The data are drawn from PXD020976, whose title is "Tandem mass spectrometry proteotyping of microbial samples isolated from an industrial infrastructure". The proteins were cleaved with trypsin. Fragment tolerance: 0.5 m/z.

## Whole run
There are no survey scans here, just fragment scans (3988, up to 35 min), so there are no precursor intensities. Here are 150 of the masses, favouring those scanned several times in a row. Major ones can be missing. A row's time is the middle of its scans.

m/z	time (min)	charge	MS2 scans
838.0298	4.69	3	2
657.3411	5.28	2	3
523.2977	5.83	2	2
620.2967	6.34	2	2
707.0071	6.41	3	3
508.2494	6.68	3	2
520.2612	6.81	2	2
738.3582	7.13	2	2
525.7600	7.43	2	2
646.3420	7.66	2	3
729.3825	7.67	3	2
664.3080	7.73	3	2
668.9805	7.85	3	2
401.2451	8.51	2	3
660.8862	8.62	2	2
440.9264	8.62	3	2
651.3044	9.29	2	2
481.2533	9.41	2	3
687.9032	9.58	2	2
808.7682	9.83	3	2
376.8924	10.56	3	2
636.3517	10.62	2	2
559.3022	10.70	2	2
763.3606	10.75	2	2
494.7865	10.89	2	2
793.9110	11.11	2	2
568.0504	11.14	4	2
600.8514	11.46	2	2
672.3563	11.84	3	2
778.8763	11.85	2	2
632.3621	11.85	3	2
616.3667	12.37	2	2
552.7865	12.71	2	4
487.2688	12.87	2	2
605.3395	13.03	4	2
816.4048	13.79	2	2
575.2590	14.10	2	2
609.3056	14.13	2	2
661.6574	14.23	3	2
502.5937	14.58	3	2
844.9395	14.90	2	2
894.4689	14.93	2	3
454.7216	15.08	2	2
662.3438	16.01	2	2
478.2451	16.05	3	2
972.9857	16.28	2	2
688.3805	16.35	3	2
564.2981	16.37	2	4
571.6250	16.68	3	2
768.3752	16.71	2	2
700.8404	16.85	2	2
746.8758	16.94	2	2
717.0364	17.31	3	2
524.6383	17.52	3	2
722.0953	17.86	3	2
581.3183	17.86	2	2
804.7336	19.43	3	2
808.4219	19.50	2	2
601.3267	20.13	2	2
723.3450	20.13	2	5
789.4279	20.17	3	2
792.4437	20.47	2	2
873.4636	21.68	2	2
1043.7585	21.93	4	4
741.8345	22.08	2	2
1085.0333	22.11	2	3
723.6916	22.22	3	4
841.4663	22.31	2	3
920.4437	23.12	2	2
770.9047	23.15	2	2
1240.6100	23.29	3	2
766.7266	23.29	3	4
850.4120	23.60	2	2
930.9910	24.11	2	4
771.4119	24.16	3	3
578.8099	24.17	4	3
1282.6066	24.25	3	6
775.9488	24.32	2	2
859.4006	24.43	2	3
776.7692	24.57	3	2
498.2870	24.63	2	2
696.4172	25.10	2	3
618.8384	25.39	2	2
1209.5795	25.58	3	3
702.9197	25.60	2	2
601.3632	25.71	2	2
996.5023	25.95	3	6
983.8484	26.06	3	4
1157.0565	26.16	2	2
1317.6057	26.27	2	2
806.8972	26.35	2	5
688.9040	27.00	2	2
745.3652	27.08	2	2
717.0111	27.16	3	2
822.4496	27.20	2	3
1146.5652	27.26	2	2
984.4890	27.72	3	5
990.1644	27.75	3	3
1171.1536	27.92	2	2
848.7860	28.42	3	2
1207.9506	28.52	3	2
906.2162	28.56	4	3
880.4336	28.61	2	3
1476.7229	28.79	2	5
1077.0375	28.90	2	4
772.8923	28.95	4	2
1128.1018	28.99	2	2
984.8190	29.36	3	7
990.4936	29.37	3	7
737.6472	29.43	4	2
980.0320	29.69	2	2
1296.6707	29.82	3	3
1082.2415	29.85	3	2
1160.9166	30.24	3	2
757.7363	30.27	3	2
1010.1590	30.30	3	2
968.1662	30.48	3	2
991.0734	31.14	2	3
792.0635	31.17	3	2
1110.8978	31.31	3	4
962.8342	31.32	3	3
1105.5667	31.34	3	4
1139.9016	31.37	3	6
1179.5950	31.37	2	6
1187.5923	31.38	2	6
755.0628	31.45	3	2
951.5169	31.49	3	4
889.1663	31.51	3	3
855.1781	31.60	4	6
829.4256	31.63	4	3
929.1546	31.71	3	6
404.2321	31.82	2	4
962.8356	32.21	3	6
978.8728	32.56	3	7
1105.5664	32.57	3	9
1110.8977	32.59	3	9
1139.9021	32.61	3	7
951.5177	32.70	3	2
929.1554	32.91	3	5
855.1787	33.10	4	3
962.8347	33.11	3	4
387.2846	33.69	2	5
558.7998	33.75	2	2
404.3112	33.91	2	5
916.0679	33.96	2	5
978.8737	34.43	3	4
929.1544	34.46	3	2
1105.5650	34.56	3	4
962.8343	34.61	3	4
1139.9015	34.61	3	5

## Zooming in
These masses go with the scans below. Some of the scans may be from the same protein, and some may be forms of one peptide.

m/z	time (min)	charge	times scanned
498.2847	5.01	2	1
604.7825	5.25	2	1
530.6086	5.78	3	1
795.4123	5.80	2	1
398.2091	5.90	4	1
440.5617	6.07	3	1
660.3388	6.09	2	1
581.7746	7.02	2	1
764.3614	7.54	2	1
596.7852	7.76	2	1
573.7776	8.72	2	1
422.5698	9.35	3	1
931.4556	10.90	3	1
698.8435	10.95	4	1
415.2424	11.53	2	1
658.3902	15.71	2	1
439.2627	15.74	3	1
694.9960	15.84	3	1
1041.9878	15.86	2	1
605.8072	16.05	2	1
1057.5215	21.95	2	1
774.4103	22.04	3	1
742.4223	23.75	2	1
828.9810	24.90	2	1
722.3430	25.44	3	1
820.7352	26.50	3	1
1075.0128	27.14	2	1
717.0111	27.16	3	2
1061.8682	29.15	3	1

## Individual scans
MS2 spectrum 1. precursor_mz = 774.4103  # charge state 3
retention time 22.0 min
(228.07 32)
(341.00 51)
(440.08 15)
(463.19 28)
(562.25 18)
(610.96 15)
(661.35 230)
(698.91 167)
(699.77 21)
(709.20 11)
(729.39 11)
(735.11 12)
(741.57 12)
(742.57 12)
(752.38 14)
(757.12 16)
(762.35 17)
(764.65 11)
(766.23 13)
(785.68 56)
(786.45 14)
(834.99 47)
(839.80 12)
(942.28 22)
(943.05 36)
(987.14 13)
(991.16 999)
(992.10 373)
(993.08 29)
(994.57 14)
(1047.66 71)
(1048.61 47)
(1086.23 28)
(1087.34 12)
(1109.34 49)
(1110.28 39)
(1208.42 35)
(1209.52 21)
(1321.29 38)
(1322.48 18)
Assigned peaks:
228.07: b2
341.00: b3
661.35: y18+++
698.91: y19+++
785.68: y14++
834.99: y15++
942.28: y17++
991.16: y18++
1047.66: y19++
Rank 1: LNIPSQVSFDTDSAVIKPSFR - 0.90

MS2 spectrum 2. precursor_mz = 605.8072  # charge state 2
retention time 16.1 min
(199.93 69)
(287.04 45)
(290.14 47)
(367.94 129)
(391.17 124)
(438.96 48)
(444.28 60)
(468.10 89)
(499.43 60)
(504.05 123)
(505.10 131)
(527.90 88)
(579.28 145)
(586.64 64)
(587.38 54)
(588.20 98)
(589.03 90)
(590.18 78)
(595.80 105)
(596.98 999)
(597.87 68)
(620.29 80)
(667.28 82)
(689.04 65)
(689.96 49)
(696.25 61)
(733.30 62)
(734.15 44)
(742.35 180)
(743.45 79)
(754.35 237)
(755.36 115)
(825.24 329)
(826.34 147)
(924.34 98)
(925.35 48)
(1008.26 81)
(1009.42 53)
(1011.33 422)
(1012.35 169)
Assigned peaks:
199.93: b2
287.04: b3
290.14: y2
367.94: b4-H2O
391.17: y3
438.96: b5-H2O
504.05: y4
596.98: parent-H2O++
667.28: y5
689.04: b7-H2O
754.35: y6
755.36: y6 13C
825.24: y7
826.34: y7 13C
924.34: y8
925.35: y8 13C
1011.33: y9
1012.35: y9 13C
Rank 1: AQSVASYLTDR - 0.99

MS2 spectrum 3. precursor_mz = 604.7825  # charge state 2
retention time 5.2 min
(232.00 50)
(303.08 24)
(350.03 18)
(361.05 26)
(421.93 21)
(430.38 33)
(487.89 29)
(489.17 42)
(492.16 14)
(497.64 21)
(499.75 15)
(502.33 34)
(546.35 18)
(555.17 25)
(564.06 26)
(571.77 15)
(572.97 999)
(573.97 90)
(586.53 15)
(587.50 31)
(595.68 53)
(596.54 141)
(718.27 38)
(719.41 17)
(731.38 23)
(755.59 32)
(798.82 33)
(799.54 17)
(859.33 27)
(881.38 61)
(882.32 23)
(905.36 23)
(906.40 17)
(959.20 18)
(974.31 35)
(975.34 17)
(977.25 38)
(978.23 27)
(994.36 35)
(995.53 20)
Assigned peaks:
232.00: y2
350.03: b3
361.05: y3
489.17: y4
595.68: parent-H2O++
596.54: parent-NH3++
731.38: y6
859.33: y7
974.31: y8
975.34: y8 13C
977.25: b8
978.23: b8 13C
Rank 1: SM[+15.9949]DQEIKEGR - 0.99

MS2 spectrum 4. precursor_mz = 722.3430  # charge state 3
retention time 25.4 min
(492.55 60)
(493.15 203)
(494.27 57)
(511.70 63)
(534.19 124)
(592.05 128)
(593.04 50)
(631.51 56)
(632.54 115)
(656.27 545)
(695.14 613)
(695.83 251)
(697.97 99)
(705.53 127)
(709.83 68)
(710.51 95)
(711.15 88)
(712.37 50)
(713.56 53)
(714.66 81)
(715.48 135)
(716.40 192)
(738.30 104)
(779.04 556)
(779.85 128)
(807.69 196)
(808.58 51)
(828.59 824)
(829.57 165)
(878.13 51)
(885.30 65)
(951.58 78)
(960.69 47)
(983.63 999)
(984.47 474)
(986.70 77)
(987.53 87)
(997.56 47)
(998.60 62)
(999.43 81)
Assigned peaks:
493.15: b5-NH3
494.27: b5-NH3 13C
511.70: y8++
534.19: y4
656.27: y16+++
705.53: b12-H2O++
714.66: b12++
716.40: parent-H2O+++
738.30: y6
779.04: y12++
828.59: y13++
878.13: y14++
885.30: y7
983.63: y16++
Rank 1: QAPNVVYELEHFGM[+15.9949]PFDR - 0.99

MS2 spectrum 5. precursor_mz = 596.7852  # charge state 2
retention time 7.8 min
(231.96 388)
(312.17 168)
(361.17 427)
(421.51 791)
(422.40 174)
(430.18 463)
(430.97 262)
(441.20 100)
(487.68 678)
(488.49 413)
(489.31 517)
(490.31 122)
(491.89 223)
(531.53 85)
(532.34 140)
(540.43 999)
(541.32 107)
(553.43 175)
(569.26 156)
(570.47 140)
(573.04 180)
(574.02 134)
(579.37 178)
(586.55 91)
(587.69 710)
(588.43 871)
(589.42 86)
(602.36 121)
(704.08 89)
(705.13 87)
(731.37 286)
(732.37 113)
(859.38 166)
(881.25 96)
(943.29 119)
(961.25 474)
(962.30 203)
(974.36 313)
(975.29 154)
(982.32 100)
Compared with scan 3, the neutral mass is about 15.99 Da lighter. Recurring here: that scan's y2, y3, y4, y6, y7 and y8. Shifted by that mass: that scan's b8 to 961.25.
Assigned peaks:
231.96: y2
361.17: y3
430.18: y7++
487.68: y8++
489.31: y4
490.31: y4 13C
553.43: y9++
573.04: b5-H2O
587.69: parent-H2O++
602.36: y5
704.08: b6
731.37: y6
732.37: y6 13C
859.38: y7
943.29: b8-H2O
961.25: b8
962.30: b8 13C
974.36: y8
975.29: y8 13C
Rank 1: SMDQEIKEGR - 0.99

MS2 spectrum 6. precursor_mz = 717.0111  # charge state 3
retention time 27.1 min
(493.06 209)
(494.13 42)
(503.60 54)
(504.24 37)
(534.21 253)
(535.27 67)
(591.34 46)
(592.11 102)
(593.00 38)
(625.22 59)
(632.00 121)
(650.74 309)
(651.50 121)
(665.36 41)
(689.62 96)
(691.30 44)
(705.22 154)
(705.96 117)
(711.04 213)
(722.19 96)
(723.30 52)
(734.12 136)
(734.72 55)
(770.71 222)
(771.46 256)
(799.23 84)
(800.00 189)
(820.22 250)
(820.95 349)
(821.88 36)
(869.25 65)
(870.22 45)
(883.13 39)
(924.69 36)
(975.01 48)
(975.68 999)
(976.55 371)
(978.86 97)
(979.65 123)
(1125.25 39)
Against scan 4, this peptide measures about 16.00 Da lighter. Shared peaks include that scan's y4. Shifted by that mass, divided by the ion's charge: scan 4's y6 to 722.19, y7 to 869.25, y8++ to 503.60, y12++ to 770.71, y13++ to 820.22.
Assigned peaks:
493.06: b5-NH3
494.13: b5-NH3 13C
503.60: y8++
534.21: y4
535.27: y4 13C
591.34: b6-H2O
592.11: b6-NH3
593.00: b6-NH3 13C
650.74: y16+++
665.36: y5
689.62: y11++
705.22: y6-NH3 or b12-H2O++
711.04: parent-H2O+++
722.19: y6
723.30: y6 13C
770.71: y12++
799.23: b14-H2O++
820.22: y13++
869.25: y7
870.22: y7 13C
975.68: y16++
978.86: b17-H2O++
Rank 1: QAPNVVYELEHFGMPFDR - 0.99

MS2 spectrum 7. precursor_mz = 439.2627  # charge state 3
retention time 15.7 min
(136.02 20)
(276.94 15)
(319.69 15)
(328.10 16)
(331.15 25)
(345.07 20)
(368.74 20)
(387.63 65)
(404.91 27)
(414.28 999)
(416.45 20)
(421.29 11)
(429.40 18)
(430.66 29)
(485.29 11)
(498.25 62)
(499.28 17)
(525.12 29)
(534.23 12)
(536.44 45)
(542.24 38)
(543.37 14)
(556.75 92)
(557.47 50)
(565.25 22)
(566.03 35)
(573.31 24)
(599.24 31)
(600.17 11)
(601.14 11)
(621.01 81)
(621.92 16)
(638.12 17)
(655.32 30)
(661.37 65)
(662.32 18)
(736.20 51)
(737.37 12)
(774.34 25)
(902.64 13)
Assigned peaks:
136.02: imm Y
331.15: b5++
387.63: b6++
414.28: y4 or b10+++
498.25: b4
499.28: b4 13C
542.24: y5
543.37: y5 13C
556.75: b9++
621.01: b10++
655.32: y6
661.37: b5
662.32: b5 13C
774.34: b6
Rank 1: RVEIYLKPIQG - 0.99

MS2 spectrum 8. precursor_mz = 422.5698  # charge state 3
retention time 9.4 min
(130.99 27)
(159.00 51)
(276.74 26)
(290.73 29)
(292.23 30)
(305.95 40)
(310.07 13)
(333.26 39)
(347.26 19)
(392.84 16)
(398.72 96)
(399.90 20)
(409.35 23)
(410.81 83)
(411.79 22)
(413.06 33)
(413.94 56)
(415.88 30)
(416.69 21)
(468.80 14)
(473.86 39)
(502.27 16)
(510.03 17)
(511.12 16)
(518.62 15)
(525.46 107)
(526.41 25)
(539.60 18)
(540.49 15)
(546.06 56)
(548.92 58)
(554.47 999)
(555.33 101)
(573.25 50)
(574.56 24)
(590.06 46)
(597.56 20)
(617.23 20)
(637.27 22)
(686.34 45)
Assigned peaks:
159.00: b2
290.73: b6++
525.46: y9++
554.47: y10++
573.25: y5
590.06: y11++
686.34: y6
Rank 1: SAGNHIIAQNLK - 0.99

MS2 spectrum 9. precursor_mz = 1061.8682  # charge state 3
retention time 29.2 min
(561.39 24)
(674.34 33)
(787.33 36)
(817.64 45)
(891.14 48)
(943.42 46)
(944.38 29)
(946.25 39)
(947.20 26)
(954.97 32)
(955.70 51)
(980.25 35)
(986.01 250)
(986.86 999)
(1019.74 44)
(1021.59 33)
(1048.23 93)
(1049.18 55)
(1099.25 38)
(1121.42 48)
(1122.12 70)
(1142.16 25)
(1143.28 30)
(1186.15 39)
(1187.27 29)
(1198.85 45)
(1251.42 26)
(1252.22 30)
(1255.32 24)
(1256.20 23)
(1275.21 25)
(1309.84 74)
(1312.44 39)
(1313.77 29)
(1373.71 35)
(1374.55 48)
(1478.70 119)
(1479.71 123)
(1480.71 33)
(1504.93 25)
Assigned peaks:
561.39: y5
674.34: y6
787.33: y7
817.64: y17++
891.14: y18++
954.97: y19++
986.01: y27+++
1021.59: b18++
1048.23: y20++ or b19-H2O++
1186.15: y22++
1373.71: y25++
1478.70: y27++
1479.71: y16-NH3
1480.71: y16-NH3 13C
Rank 1: AGVPLEDMEFWQFHPTGVAGAGVLITEGVR - 0.90

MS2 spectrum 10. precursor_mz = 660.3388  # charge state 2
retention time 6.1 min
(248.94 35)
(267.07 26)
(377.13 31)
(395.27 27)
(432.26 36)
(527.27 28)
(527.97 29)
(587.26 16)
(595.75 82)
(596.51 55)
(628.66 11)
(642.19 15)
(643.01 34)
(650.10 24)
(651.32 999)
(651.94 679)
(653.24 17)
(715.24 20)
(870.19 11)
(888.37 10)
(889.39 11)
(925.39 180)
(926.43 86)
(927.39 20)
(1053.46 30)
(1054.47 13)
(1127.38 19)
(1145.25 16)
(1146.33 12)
Assigned peaks:
248.94: b2-H2O
267.07: b2
377.13: b3-H2O
395.27: b3
432.26: y4
527.27: y10++
587.26: b5-H2O
595.75: y11++
651.32: parent-H2O++
715.24: y7
888.37: b8
925.39: y9
926.43: y9 13C
1053.46: y10
1054.47: y10 13C
Rank 1: EHKPLPADAADR - 0.99

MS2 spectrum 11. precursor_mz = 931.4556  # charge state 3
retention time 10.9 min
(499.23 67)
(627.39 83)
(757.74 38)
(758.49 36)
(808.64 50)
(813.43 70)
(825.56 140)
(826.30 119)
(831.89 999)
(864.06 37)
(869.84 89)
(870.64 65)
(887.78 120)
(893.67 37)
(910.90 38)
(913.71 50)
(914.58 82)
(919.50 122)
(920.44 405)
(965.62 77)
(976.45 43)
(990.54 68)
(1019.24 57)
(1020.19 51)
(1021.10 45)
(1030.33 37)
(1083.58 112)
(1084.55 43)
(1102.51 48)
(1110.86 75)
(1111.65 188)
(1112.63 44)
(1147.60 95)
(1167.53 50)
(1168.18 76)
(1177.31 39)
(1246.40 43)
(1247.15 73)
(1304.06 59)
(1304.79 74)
Assigned peaks:
499.23: y4
627.39: y5
757.74: b14++
808.64: b15++
813.43: y7
825.56: y22-H2O+++
831.89: y22+++
869.84: y23+++
887.78: y16++ or y24-H2O+++
965.62: y17++
976.45: y8
990.54: b18++
1083.58: b20++
1147.60: b21++
1167.53: y20++
1304.06: y23++
Rank 1: NADGTIYQRPFGGHTSNYGEKPVQR - 0.99

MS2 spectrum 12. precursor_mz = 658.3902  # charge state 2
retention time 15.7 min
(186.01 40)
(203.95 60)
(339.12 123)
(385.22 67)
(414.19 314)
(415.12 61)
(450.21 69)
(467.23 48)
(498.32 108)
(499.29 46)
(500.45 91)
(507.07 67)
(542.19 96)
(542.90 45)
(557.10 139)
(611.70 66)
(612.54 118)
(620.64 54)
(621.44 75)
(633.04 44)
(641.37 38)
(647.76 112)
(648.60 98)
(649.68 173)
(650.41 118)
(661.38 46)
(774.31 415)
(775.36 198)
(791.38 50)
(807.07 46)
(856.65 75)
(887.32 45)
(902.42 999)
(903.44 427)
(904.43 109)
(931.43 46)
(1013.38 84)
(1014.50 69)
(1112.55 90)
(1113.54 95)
Same neutral mass as scan 7, in a different charge state and at about the same time. Shared peaks include scan 7's b4, b5, b6 and y5.
Assigned peaks:
186.01: y2-H2O
203.95: y2
385.22: b3
414.19: y4
415.12: y4 13C
498.32: b4
499.29: b4 13C
500.45: b8++
542.19: y5
661.38: b5
774.31: b6
775.36: b6 13C
902.42: b7
903.44: b7 13C
931.43: y8
1112.55: b9
Rank 1: RVEIYLKPIQG - 0.99

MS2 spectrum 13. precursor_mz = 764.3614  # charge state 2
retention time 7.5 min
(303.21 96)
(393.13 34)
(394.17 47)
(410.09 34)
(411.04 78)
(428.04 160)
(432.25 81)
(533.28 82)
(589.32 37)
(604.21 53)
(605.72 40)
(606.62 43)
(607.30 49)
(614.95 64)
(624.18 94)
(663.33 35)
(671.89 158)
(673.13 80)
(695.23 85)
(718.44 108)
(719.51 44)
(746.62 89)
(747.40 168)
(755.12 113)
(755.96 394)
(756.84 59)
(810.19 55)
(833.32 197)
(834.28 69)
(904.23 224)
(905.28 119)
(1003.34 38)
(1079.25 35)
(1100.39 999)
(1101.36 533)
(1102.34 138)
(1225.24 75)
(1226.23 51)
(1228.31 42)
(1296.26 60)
Assigned peaks:
303.21: y3
410.09: b4-H2O
411.04: b4-NH3
428.04: b4
432.25: y4
533.28: y5
604.21: y6
605.72: y12-H2O++
607.30: b6-NH3
614.95: y12++
624.18: b6
671.89: y13++
695.23: b7
718.44: y7
719.51: y7 13C
755.12: parent-H2O++
810.19: b8
833.32: y8
834.28: y8 13C
904.23: y9
905.28: y9 13C
1003.34: y10
1079.25: b11-NH3
1100.39: y11
1101.36: y11 13C
1225.24: b12
1226.23: b12 13C
1228.31: y12
Rank 1: GQNQPVADNATEAGR - 0.99

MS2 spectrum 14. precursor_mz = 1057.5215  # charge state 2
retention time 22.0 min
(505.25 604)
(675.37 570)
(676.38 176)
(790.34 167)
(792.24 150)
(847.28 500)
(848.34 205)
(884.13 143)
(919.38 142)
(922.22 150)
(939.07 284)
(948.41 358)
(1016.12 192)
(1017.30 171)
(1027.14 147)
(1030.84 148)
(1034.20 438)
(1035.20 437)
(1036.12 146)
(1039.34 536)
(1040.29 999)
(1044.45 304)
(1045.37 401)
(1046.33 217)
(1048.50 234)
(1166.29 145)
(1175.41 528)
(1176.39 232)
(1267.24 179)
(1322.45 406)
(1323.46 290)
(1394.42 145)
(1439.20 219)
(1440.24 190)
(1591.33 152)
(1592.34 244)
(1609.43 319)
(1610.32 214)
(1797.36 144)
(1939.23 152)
Assigned peaks:
505.25: y5
675.37: y7
676.38: y7 13C
790.34: y8
792.24: b8
847.28: y9
848.34: y9 13C
884.13: y18++
919.38: y19++
922.22: b9-NH3
939.07: b9
948.41: y10
1048.50: parent-H2O++
1166.29: b11
1175.41: y12
1176.39: y12 13C
1267.24: b12
1322.45: y13
1323.46: y13 13C
1609.43: b16
1610.32: b16 13C
Rank 1: IYAASTNAFINTGDGLGMAAR - 0.99

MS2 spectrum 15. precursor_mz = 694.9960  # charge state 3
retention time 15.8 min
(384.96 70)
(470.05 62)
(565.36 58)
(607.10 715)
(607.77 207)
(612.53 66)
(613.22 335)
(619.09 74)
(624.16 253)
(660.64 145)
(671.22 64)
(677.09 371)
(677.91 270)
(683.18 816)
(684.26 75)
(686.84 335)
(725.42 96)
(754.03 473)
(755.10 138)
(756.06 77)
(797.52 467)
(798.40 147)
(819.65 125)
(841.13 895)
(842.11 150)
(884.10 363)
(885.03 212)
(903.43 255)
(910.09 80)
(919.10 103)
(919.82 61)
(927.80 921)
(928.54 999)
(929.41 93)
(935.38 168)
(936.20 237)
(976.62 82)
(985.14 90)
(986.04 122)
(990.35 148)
Assigned peaks:
619.09: y17+++
660.64: y11++
725.42: y12++
754.03: y13++
797.52: y14++
841.13: y15++
919.10: y17-H2O++
927.80: y17++
976.62: y18-H2O++
Rank 1: LDSSSSGEYAQDVANDIRR - 0.90

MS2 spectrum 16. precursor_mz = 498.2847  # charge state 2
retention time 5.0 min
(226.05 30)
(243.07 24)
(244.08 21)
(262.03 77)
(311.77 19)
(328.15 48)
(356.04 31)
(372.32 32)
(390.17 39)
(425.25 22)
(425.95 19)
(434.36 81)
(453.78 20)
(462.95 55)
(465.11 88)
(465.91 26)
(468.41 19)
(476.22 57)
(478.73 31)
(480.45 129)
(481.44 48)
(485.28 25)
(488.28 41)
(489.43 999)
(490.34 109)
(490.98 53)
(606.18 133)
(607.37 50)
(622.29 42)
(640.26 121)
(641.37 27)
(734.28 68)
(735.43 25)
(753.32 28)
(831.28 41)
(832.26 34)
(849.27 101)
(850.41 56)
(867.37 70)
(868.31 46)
Assigned peaks:
226.05: b3-NH3
243.07: b3
262.03: y2
356.04: b4
390.17: y3
434.36: y7++
465.11: a5
485.28: y4-H2O
489.43: parent-H2O++
606.18: b6
607.37: b6 13C
622.29: y5-H2O
640.26: y5
641.37: y5 13C
734.28: b7
753.32: y6
831.28: b8-H2O
849.27: b8
867.37: y7
868.31: y7 13C
Rank 1: AGNIHLKDK - 0.99

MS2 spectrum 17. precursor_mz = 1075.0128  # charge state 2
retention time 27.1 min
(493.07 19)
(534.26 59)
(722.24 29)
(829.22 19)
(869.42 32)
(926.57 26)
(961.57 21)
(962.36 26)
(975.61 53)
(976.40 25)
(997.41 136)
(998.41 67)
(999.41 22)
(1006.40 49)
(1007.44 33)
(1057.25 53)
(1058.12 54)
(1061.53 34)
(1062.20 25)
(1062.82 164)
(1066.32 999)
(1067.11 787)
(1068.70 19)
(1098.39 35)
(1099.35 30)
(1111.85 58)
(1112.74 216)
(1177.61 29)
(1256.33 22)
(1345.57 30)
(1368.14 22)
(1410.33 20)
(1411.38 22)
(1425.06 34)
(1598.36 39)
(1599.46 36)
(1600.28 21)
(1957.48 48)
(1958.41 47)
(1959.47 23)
The same neutral mass as scan 6, at another charge and at about the same time. The peaks in common include that scan's y4, y6, y7 and y16++.
Assigned peaks:
493.07: b5-NH3
534.26: y4
722.24: y6
869.42: y7
975.61: y16++
997.41: b9-NH3
998.41: b9-NH3 13C
1006.40: y8
1007.44: y8 13C
1066.32: parent-H2O++
Rank 1: QAPNVVYELEHFGMPFDR - 0.90

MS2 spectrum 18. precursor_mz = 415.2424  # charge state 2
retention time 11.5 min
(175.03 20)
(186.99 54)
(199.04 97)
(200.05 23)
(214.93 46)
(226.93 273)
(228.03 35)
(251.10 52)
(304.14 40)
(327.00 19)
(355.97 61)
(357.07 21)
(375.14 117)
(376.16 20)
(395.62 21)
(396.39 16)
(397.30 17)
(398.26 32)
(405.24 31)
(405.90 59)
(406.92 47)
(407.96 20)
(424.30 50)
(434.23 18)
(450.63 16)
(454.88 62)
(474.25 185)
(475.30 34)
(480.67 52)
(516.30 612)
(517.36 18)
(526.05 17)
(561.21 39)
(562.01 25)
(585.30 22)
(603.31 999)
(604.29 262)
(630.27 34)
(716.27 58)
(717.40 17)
Assigned peaks:
175.03: y1
199.04: a2
226.93: b2
304.14: y2
375.14: y3
376.16: y3 13C
474.25: y4
475.30: y4 13C
585.30: y5-H2O
603.31: y5
604.29: y5 13C
716.27: y6
717.40: y6 13C
Rank 1: ILEVAER - 0.99

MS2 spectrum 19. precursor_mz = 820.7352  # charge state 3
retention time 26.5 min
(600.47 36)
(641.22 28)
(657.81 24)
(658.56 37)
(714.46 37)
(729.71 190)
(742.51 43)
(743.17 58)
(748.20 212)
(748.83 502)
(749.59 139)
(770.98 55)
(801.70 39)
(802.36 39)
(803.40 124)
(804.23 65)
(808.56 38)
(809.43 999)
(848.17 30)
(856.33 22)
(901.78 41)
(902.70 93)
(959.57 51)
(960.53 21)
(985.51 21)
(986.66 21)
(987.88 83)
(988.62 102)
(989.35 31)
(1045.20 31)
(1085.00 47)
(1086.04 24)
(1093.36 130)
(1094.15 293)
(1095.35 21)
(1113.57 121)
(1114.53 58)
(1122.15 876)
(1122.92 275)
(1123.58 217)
Assigned peaks:
600.47: y11++
641.22: b7-NH3
657.81: y12++
714.46: y13++
729.71: y20+++ or b14-H2O++
748.83: y21+++
770.98: y14++
803.40: b8-H2O
959.57: y17++
985.51: y9
987.88: y18++
1045.20: y19++
1093.36: y20++
1122.15: y21++
Rank 1: GC[+57.0215]GPNGDYVLLDLTHVGAETIMK - 0.99

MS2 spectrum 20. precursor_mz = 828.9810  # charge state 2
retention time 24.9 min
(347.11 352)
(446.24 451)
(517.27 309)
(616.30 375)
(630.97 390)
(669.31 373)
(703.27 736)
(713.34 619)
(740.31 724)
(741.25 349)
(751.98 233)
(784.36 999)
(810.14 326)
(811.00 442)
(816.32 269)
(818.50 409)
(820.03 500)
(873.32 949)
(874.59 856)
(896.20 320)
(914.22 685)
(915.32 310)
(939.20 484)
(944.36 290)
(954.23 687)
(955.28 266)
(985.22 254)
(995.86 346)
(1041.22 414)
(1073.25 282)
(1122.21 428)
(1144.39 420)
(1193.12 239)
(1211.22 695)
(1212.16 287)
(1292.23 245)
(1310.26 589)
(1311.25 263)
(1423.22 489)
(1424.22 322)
Assigned peaks:
347.11: y3
446.24: y4
517.27: y5
616.30: y6
703.27: y7
713.34: b7
784.36: b8
816.32: y8
820.03: parent-H2O++
873.32: y9
944.36: y10
954.23: b10
955.28: b10 13C
1041.22: b11
1073.25: y11
1144.39: y12
Rank 1: ASLQLAEAGLSVAVLSK - 0.99

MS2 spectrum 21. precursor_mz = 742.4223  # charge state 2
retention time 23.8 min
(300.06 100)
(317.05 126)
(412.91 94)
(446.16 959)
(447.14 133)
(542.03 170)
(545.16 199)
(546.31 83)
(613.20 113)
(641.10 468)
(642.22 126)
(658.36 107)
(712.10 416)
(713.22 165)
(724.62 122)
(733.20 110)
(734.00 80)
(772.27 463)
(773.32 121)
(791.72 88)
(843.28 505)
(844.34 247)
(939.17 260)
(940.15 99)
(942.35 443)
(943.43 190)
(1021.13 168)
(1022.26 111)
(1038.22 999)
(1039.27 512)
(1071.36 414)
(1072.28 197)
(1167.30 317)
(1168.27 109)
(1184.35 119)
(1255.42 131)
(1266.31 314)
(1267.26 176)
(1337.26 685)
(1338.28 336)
Assigned peaks:
300.06: b3
317.05: y3
412.91: b4
446.16: y4
447.14: y4 13C
542.03: b5
545.16: y5
546.31: y5 13C
613.20: a6
641.10: b6
642.22: b6 13C
658.36: y6
712.10: b7
713.22: b7 13C
733.20: parent-H2O++
772.27: y7
773.32: y7 13C
843.28: y8
844.34: y8 13C
939.17: b9
940.15: b9 13C
942.35: y9
943.43: y9 13C
1038.22: b10
1039.27: b10 13C
1071.36: y10
1072.28: y10 13C
1167.30: b11
1168.27: b11 13C
1184.35: y11
1255.42: y12
1266.31: b12
1267.26: b12 13C
1337.26: b13
1338.28: b13 13C
Rank 1: VEALEVANLVEVAK - 0.99

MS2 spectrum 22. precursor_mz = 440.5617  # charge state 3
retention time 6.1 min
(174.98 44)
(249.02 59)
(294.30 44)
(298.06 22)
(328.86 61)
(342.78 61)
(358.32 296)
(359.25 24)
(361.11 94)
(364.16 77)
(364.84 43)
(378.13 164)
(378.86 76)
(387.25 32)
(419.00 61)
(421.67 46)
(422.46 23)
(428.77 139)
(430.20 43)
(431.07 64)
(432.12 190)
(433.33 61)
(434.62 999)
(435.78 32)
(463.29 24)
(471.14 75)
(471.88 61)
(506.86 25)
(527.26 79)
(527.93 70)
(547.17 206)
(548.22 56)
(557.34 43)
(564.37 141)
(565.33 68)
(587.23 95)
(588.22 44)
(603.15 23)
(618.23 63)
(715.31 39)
Same neutral mass as scan 10, in a different charge state and at about the same time. Shared peaks include that scan's y4, y7 and y10++.
Assigned peaks:
174.98: y1
249.02: b2-H2O
358.32: y7++
361.11: y3
378.13: b3-NH3 or b7-H2O++
387.25: b7++
432.12: y4
434.62: parent-H2O+++
463.29: y9++
527.26: y10++
547.17: y5
548.22: y5 13C
564.37: b11-H2O++
618.23: y6
715.31: y7
Rank 1: EHKPLPADAADR - 0.99

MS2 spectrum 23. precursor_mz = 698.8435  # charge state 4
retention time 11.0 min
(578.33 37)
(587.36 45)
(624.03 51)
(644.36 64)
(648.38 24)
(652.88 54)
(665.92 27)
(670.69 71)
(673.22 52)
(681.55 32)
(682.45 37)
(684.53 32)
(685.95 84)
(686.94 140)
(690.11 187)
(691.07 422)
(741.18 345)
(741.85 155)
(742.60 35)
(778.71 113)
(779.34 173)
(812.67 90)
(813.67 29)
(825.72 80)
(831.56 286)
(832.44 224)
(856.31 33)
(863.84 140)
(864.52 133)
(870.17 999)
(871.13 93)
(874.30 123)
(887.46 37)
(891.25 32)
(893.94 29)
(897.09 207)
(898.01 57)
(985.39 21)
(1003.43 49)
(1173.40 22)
Assigned peaks:
686.94: y18+++
741.18: y19+++
812.67: y21+++
831.56: y22+++
870.17: y23+++
Rank 1: NADGTIYQRPFGGHTSNYGEKPVQR - 0.90

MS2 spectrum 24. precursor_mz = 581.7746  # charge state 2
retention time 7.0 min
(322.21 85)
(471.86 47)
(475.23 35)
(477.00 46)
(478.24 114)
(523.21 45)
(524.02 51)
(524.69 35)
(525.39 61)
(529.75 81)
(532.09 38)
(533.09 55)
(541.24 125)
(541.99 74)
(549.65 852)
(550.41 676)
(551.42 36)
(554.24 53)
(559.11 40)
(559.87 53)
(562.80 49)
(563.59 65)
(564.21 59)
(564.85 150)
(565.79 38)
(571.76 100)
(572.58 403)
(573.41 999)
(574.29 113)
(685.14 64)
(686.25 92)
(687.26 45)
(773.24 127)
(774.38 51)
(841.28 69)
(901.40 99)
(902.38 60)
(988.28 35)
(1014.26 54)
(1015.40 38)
Assigned peaks:
322.21: y2
477.00: b4
478.24: y4
524.69: y9++
549.65: y5
572.58: parent-H2O++
685.14: b6
686.25: y6
687.26: y6 13C
773.24: y7
774.38: y7 13C
841.28: b8
901.40: y8
902.38: y8 13C
988.28: b9
Rank 1: NM[+15.9949]QSHAGVFR - 0.99

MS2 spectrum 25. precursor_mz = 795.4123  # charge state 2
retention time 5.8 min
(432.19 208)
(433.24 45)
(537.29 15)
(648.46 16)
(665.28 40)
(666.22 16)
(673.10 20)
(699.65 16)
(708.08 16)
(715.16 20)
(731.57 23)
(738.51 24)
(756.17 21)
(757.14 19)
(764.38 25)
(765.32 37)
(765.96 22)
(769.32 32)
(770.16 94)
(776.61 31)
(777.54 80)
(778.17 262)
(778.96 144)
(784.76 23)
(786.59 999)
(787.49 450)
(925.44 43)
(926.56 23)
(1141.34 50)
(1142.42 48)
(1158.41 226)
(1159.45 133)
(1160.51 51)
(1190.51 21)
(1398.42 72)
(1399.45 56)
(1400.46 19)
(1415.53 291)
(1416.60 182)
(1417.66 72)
Compared with scan 10, the neutral mass is about 270.15 Da heavier. Shared peaks include that scan's y4, y7 and y9. Moved by the same mass: scan 10's b2 to 537.29 (b4 here), b3 to 665.28 (b5 here), b8 to 1158.41 (b10 here).
Assigned peaks:
432.19: y4
433.24: y4 13C
537.29: b4
665.28: b5
666.22: b5 13C
715.16: y7
738.51: y13++
786.59: parent-H2O++
925.44: y9
926.56: y9 13C
1158.41: b10
1159.45: b10 13C
1190.51: y11
1415.53: b13
1416.60: b13 13C
Rank 1: NREHKPLPADAADR - 0.99

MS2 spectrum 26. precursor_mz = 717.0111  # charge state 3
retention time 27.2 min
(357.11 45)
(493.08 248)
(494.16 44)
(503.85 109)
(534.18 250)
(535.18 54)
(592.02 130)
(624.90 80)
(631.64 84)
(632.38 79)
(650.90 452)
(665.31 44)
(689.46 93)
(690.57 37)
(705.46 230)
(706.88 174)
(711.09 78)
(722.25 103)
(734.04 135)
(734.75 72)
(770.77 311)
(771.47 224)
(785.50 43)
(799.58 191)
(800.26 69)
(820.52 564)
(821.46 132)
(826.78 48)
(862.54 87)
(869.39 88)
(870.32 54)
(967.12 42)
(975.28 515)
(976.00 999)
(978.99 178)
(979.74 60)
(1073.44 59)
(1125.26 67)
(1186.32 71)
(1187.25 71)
The same precursor as scan 6 and at about the same time. Recurring here: scan 6's y6, y7, y8++, y11++, y12++, y13++, y16++ and y16+++.
Assigned peaks:
493.08: b5-NH3
494.16: b5-NH3 13C
503.85: y8++
534.18: y4
535.18: y4 13C
624.90: y10++
650.90: y16+++
665.31: y5
689.46: y11++
705.46: b12-H2O++
711.09: parent-H2O+++
722.25: y6
734.04: b13-H2O++
770.77: y12++
799.58: b14-H2O++
820.52: y13++
869.39: y7
870.32: y7 13C
975.28: y16++
978.99: b17-H2O++
Rank 1: QAPNVVYELEHFGMPFDR - 0.99

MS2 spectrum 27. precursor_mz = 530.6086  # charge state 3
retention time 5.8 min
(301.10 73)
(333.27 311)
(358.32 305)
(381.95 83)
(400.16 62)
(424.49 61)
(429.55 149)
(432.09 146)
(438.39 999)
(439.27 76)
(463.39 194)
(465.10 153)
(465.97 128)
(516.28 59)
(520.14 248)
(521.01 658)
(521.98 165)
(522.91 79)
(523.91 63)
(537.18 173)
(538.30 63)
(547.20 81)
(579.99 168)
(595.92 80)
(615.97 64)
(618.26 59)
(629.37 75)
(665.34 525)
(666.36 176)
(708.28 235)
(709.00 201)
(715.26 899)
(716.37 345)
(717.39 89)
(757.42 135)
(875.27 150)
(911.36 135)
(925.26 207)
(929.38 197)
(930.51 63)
The same neutral mass as scan 25, in a different charge state and at about the same time. Shared peaks include scan 25's b4, b5, y4, y7 and y9.
Assigned peaks:
333.27: b5++
358.32: y7++
381.95: b6++ or b3-H2O
400.16: b3
432.09: y4
438.39: b7++
463.39: y9++
520.14: b4-NH3
537.18: b4
538.30: b4 13C
547.20: y5
579.99: b10++
595.92: y11++
618.26: y6
665.34: b5
666.36: b5 13C
708.28: b13++
715.26: y7
716.37: y7 13C
875.27: b7
925.26: y9
Rank 1: NREHKPLPADAADR - 0.99

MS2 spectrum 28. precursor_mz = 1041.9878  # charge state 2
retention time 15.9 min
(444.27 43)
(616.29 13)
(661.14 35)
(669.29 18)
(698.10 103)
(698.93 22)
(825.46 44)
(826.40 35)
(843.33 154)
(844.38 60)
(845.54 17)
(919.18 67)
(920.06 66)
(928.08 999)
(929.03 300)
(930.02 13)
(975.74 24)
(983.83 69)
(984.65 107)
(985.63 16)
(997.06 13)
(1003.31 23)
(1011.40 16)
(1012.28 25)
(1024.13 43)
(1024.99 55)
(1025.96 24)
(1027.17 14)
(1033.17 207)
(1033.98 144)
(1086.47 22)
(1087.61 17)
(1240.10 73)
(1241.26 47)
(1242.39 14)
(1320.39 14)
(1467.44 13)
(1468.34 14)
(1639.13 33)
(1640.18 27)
Assigned peaks:
444.27: y3
825.46: y7-H2O
843.33: y7
844.38: y7 13C
928.08: y17++
1033.17: parent-H2O++
1086.47: y9
1087.61: y9 13C
Rank 1: LDSSSSGEYAQDVANDIRR - 0.90

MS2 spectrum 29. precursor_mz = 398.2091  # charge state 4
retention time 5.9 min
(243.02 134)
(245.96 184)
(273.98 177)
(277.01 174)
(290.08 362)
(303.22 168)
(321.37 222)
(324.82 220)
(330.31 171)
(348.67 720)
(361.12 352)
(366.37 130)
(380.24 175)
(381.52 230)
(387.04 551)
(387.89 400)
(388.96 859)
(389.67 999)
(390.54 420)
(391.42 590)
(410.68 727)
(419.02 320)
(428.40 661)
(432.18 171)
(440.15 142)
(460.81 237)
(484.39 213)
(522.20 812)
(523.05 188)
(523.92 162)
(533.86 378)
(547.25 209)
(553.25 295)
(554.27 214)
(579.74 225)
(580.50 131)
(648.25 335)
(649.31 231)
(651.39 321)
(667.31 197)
The same neutral mass as scan 27, in a different charge state and at about the same time. The peaks in common include scan 27's b10++, y4 and y5.
Assigned peaks:
290.08: y2
348.67: b9+++
361.12: y3
387.04: b10+++
410.68: b11+++
432.18: y4
522.20: b9++
547.25: y5
579.74: b10++
Rank 1: NREHKPLPADAADR - 0.95

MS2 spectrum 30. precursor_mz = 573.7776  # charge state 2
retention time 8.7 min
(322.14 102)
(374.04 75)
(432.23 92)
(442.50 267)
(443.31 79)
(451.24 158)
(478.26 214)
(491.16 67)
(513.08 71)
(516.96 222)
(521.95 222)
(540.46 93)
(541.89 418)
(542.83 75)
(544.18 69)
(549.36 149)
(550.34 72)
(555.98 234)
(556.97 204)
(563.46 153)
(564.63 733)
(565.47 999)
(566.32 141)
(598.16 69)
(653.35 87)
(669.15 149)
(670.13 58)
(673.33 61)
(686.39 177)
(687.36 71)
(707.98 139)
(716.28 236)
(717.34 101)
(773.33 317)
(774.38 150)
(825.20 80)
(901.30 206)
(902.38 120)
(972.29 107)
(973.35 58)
Compared with scan 24, this peptide measures about 15.99 Da lighter. The peaks in common include scan 24's y2, y4, y5, y6, y7 and y8. Moved by the same mass, divided by the ion's charge: that scan's b6 to 669.15, b8 to 825.20, b9 to 972.29, y9++ to 516.96.
Assigned peaks:
322.14: y2
374.04: b3
451.24: y8++
478.26: y4
516.96: y9++
549.36: y5
550.34: y5 13C
564.63: parent-H2O++
598.16: b5
669.15: b6
670.13: b6 13C
686.39: y6
687.36: y6 13C
773.33: y7
774.38: y7 13C
825.20: b8
901.30: y8
902.38: y8 13C
972.29: b9
973.35: b9 13C
Rank 1: NMQSHAGVFR - 0.99

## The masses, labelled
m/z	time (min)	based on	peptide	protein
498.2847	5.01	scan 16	AGNIHLKDK	Succinate dehydrogenase flavoprotein subunit (A0A7X2HN46)
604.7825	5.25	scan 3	SM[+15.9949]DQEIKEGR	Succinate dehydrogenase flavoprotein subunit (A0A7X2HN46)
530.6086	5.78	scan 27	NREHKPLPADAADR	Succinate dehydrogenase flavoprotein subunit (A0A7X2HN46)
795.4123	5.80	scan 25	NREHKPLPADAADR	Succinate dehydrogenase flavoprotein subunit (A0A7X2HN46)
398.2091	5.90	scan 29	NREHKPLPADAADR	Succinate dehydrogenase flavoprotein subunit (A0A7X2HN46)
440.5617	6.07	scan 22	EHKPLPADAADR	Succinate dehydrogenase flavoprotein subunit (A0A7X2HN46)
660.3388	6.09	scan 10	EHKPLPADAADR	Succinate dehydrogenase flavoprotein subunit (A0A7X2HN46)
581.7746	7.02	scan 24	NM[+15.9949]QSHAGVFR	Succinate dehydrogenase flavoprotein subunit (A0A7X2HN46)
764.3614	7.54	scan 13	GQNQPVADNATEAGR	OmpA family protein (A0A7X2HM74)
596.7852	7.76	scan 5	SMDQEIKEGR	Succinate dehydrogenase flavoprotein subunit (A0A7X2HN46)
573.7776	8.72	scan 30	NMQSHAGVFR	Succinate dehydrogenase flavoprotein subunit (A0A7X2HN46)
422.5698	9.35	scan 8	SAGNHIIAQNLK	Succinate dehydrogenase flavoprotein subunit (A0A7X2HN46)
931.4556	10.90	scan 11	NADGTIYQRPFGGHTSNYGEKPVQR	Succinate dehydrogenase flavoprotein subunit (A0A7X2HN46)
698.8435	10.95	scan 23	NADGTIYQRPFGGHTSNYGEKPVQR	Succinate dehydrogenase flavoprotein subunit (A0A7X2HN46)
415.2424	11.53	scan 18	ILEVAER	Succinate dehydrogenase flavoprotein subunit (A0A7X2HN46)
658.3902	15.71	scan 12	RVEIYLKPIQG	OmpA family protein (A0A7X2HM74)
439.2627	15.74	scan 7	RVEIYLKPIQG	OmpA family protein (A0A7X2HM74)
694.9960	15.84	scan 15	LDSSSSGEYAQDVANDIRR	Succinate dehydrogenase flavoprotein subunit (A0A7X2HN46)
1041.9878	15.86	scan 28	LDSSSSGEYAQDVANDIRR	Succinate dehydrogenase flavoprotein subunit (A0A7X2HN46)
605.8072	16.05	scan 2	AQSVASYLTDR	OmpA family protein (A0A7X2HM74)
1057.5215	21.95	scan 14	IYAASTNAFINTGDGLGMAAR	Succinate dehydrogenase flavoprotein subunit (A0A7X2HN46)
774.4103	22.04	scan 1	LNIPSQVSFDTDSAVIKPSFR	OmpA family protein (A0A7X2HM74)
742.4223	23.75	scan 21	VEALEVANLVEVAK	Succinate dehydrogenase flavoprotein subunit (A0A7X2HN46)
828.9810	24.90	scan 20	ASLQLAEAGLSVAVLSK	Succinate dehydrogenase flavoprotein subunit (A0A7X2HN46)
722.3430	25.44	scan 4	QAPNVVYELEHFGM[+15.9949]PFDR	Succinate dehydrogenase flavoprotein subunit (A0A7X2HN46)
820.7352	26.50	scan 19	GC[+57.0215]GPNGDYVLLDLTHVGAETIMK	Succinate dehydrogenase flavoprotein subunit (A0A7X2HN46)
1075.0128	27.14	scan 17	QAPNVVYELEHFGMPFDR	Succinate dehydrogenase flavoprotein subunit (A0A7X2HN46)
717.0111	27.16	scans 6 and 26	QAPNVVYELEHFGMPFDR	Succinate dehydrogenase flavoprotein subunit (A0A7X2HN46)
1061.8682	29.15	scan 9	AGVPLEDMEFWQFHPTGVAGAGVLITEGVR	Succinate dehydrogenase flavoprotein subunit (A0A7X2HN46)

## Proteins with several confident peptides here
- Scans 1, 2, 7, 12 and 13: 4 peptides of OmpA family protein (GJQ57_09925, A0A7X2HM74, Ralstonia pickettii). These scans cover residues 96-116, 157-167, 180-194 and 199-209 of its 209 residues.
- Scans 3, 4, 5, 6, 8, 9, 10, 11, 14, 15, 16, 17, 18, 19, 20, 21, 22, 23, 24, 25, 26, 27, 28, 29 and 30: 15 peptides of Succinate dehydrogenase flavoprotein subunit (GJQ57_12940, A0A7X2HN46, Ralstonia pickettii). These scans cover residues 27-43, 96-138, 213-263, 297-329, 418-443, 451-479, 491-506 and 515-528 of its 592 residues.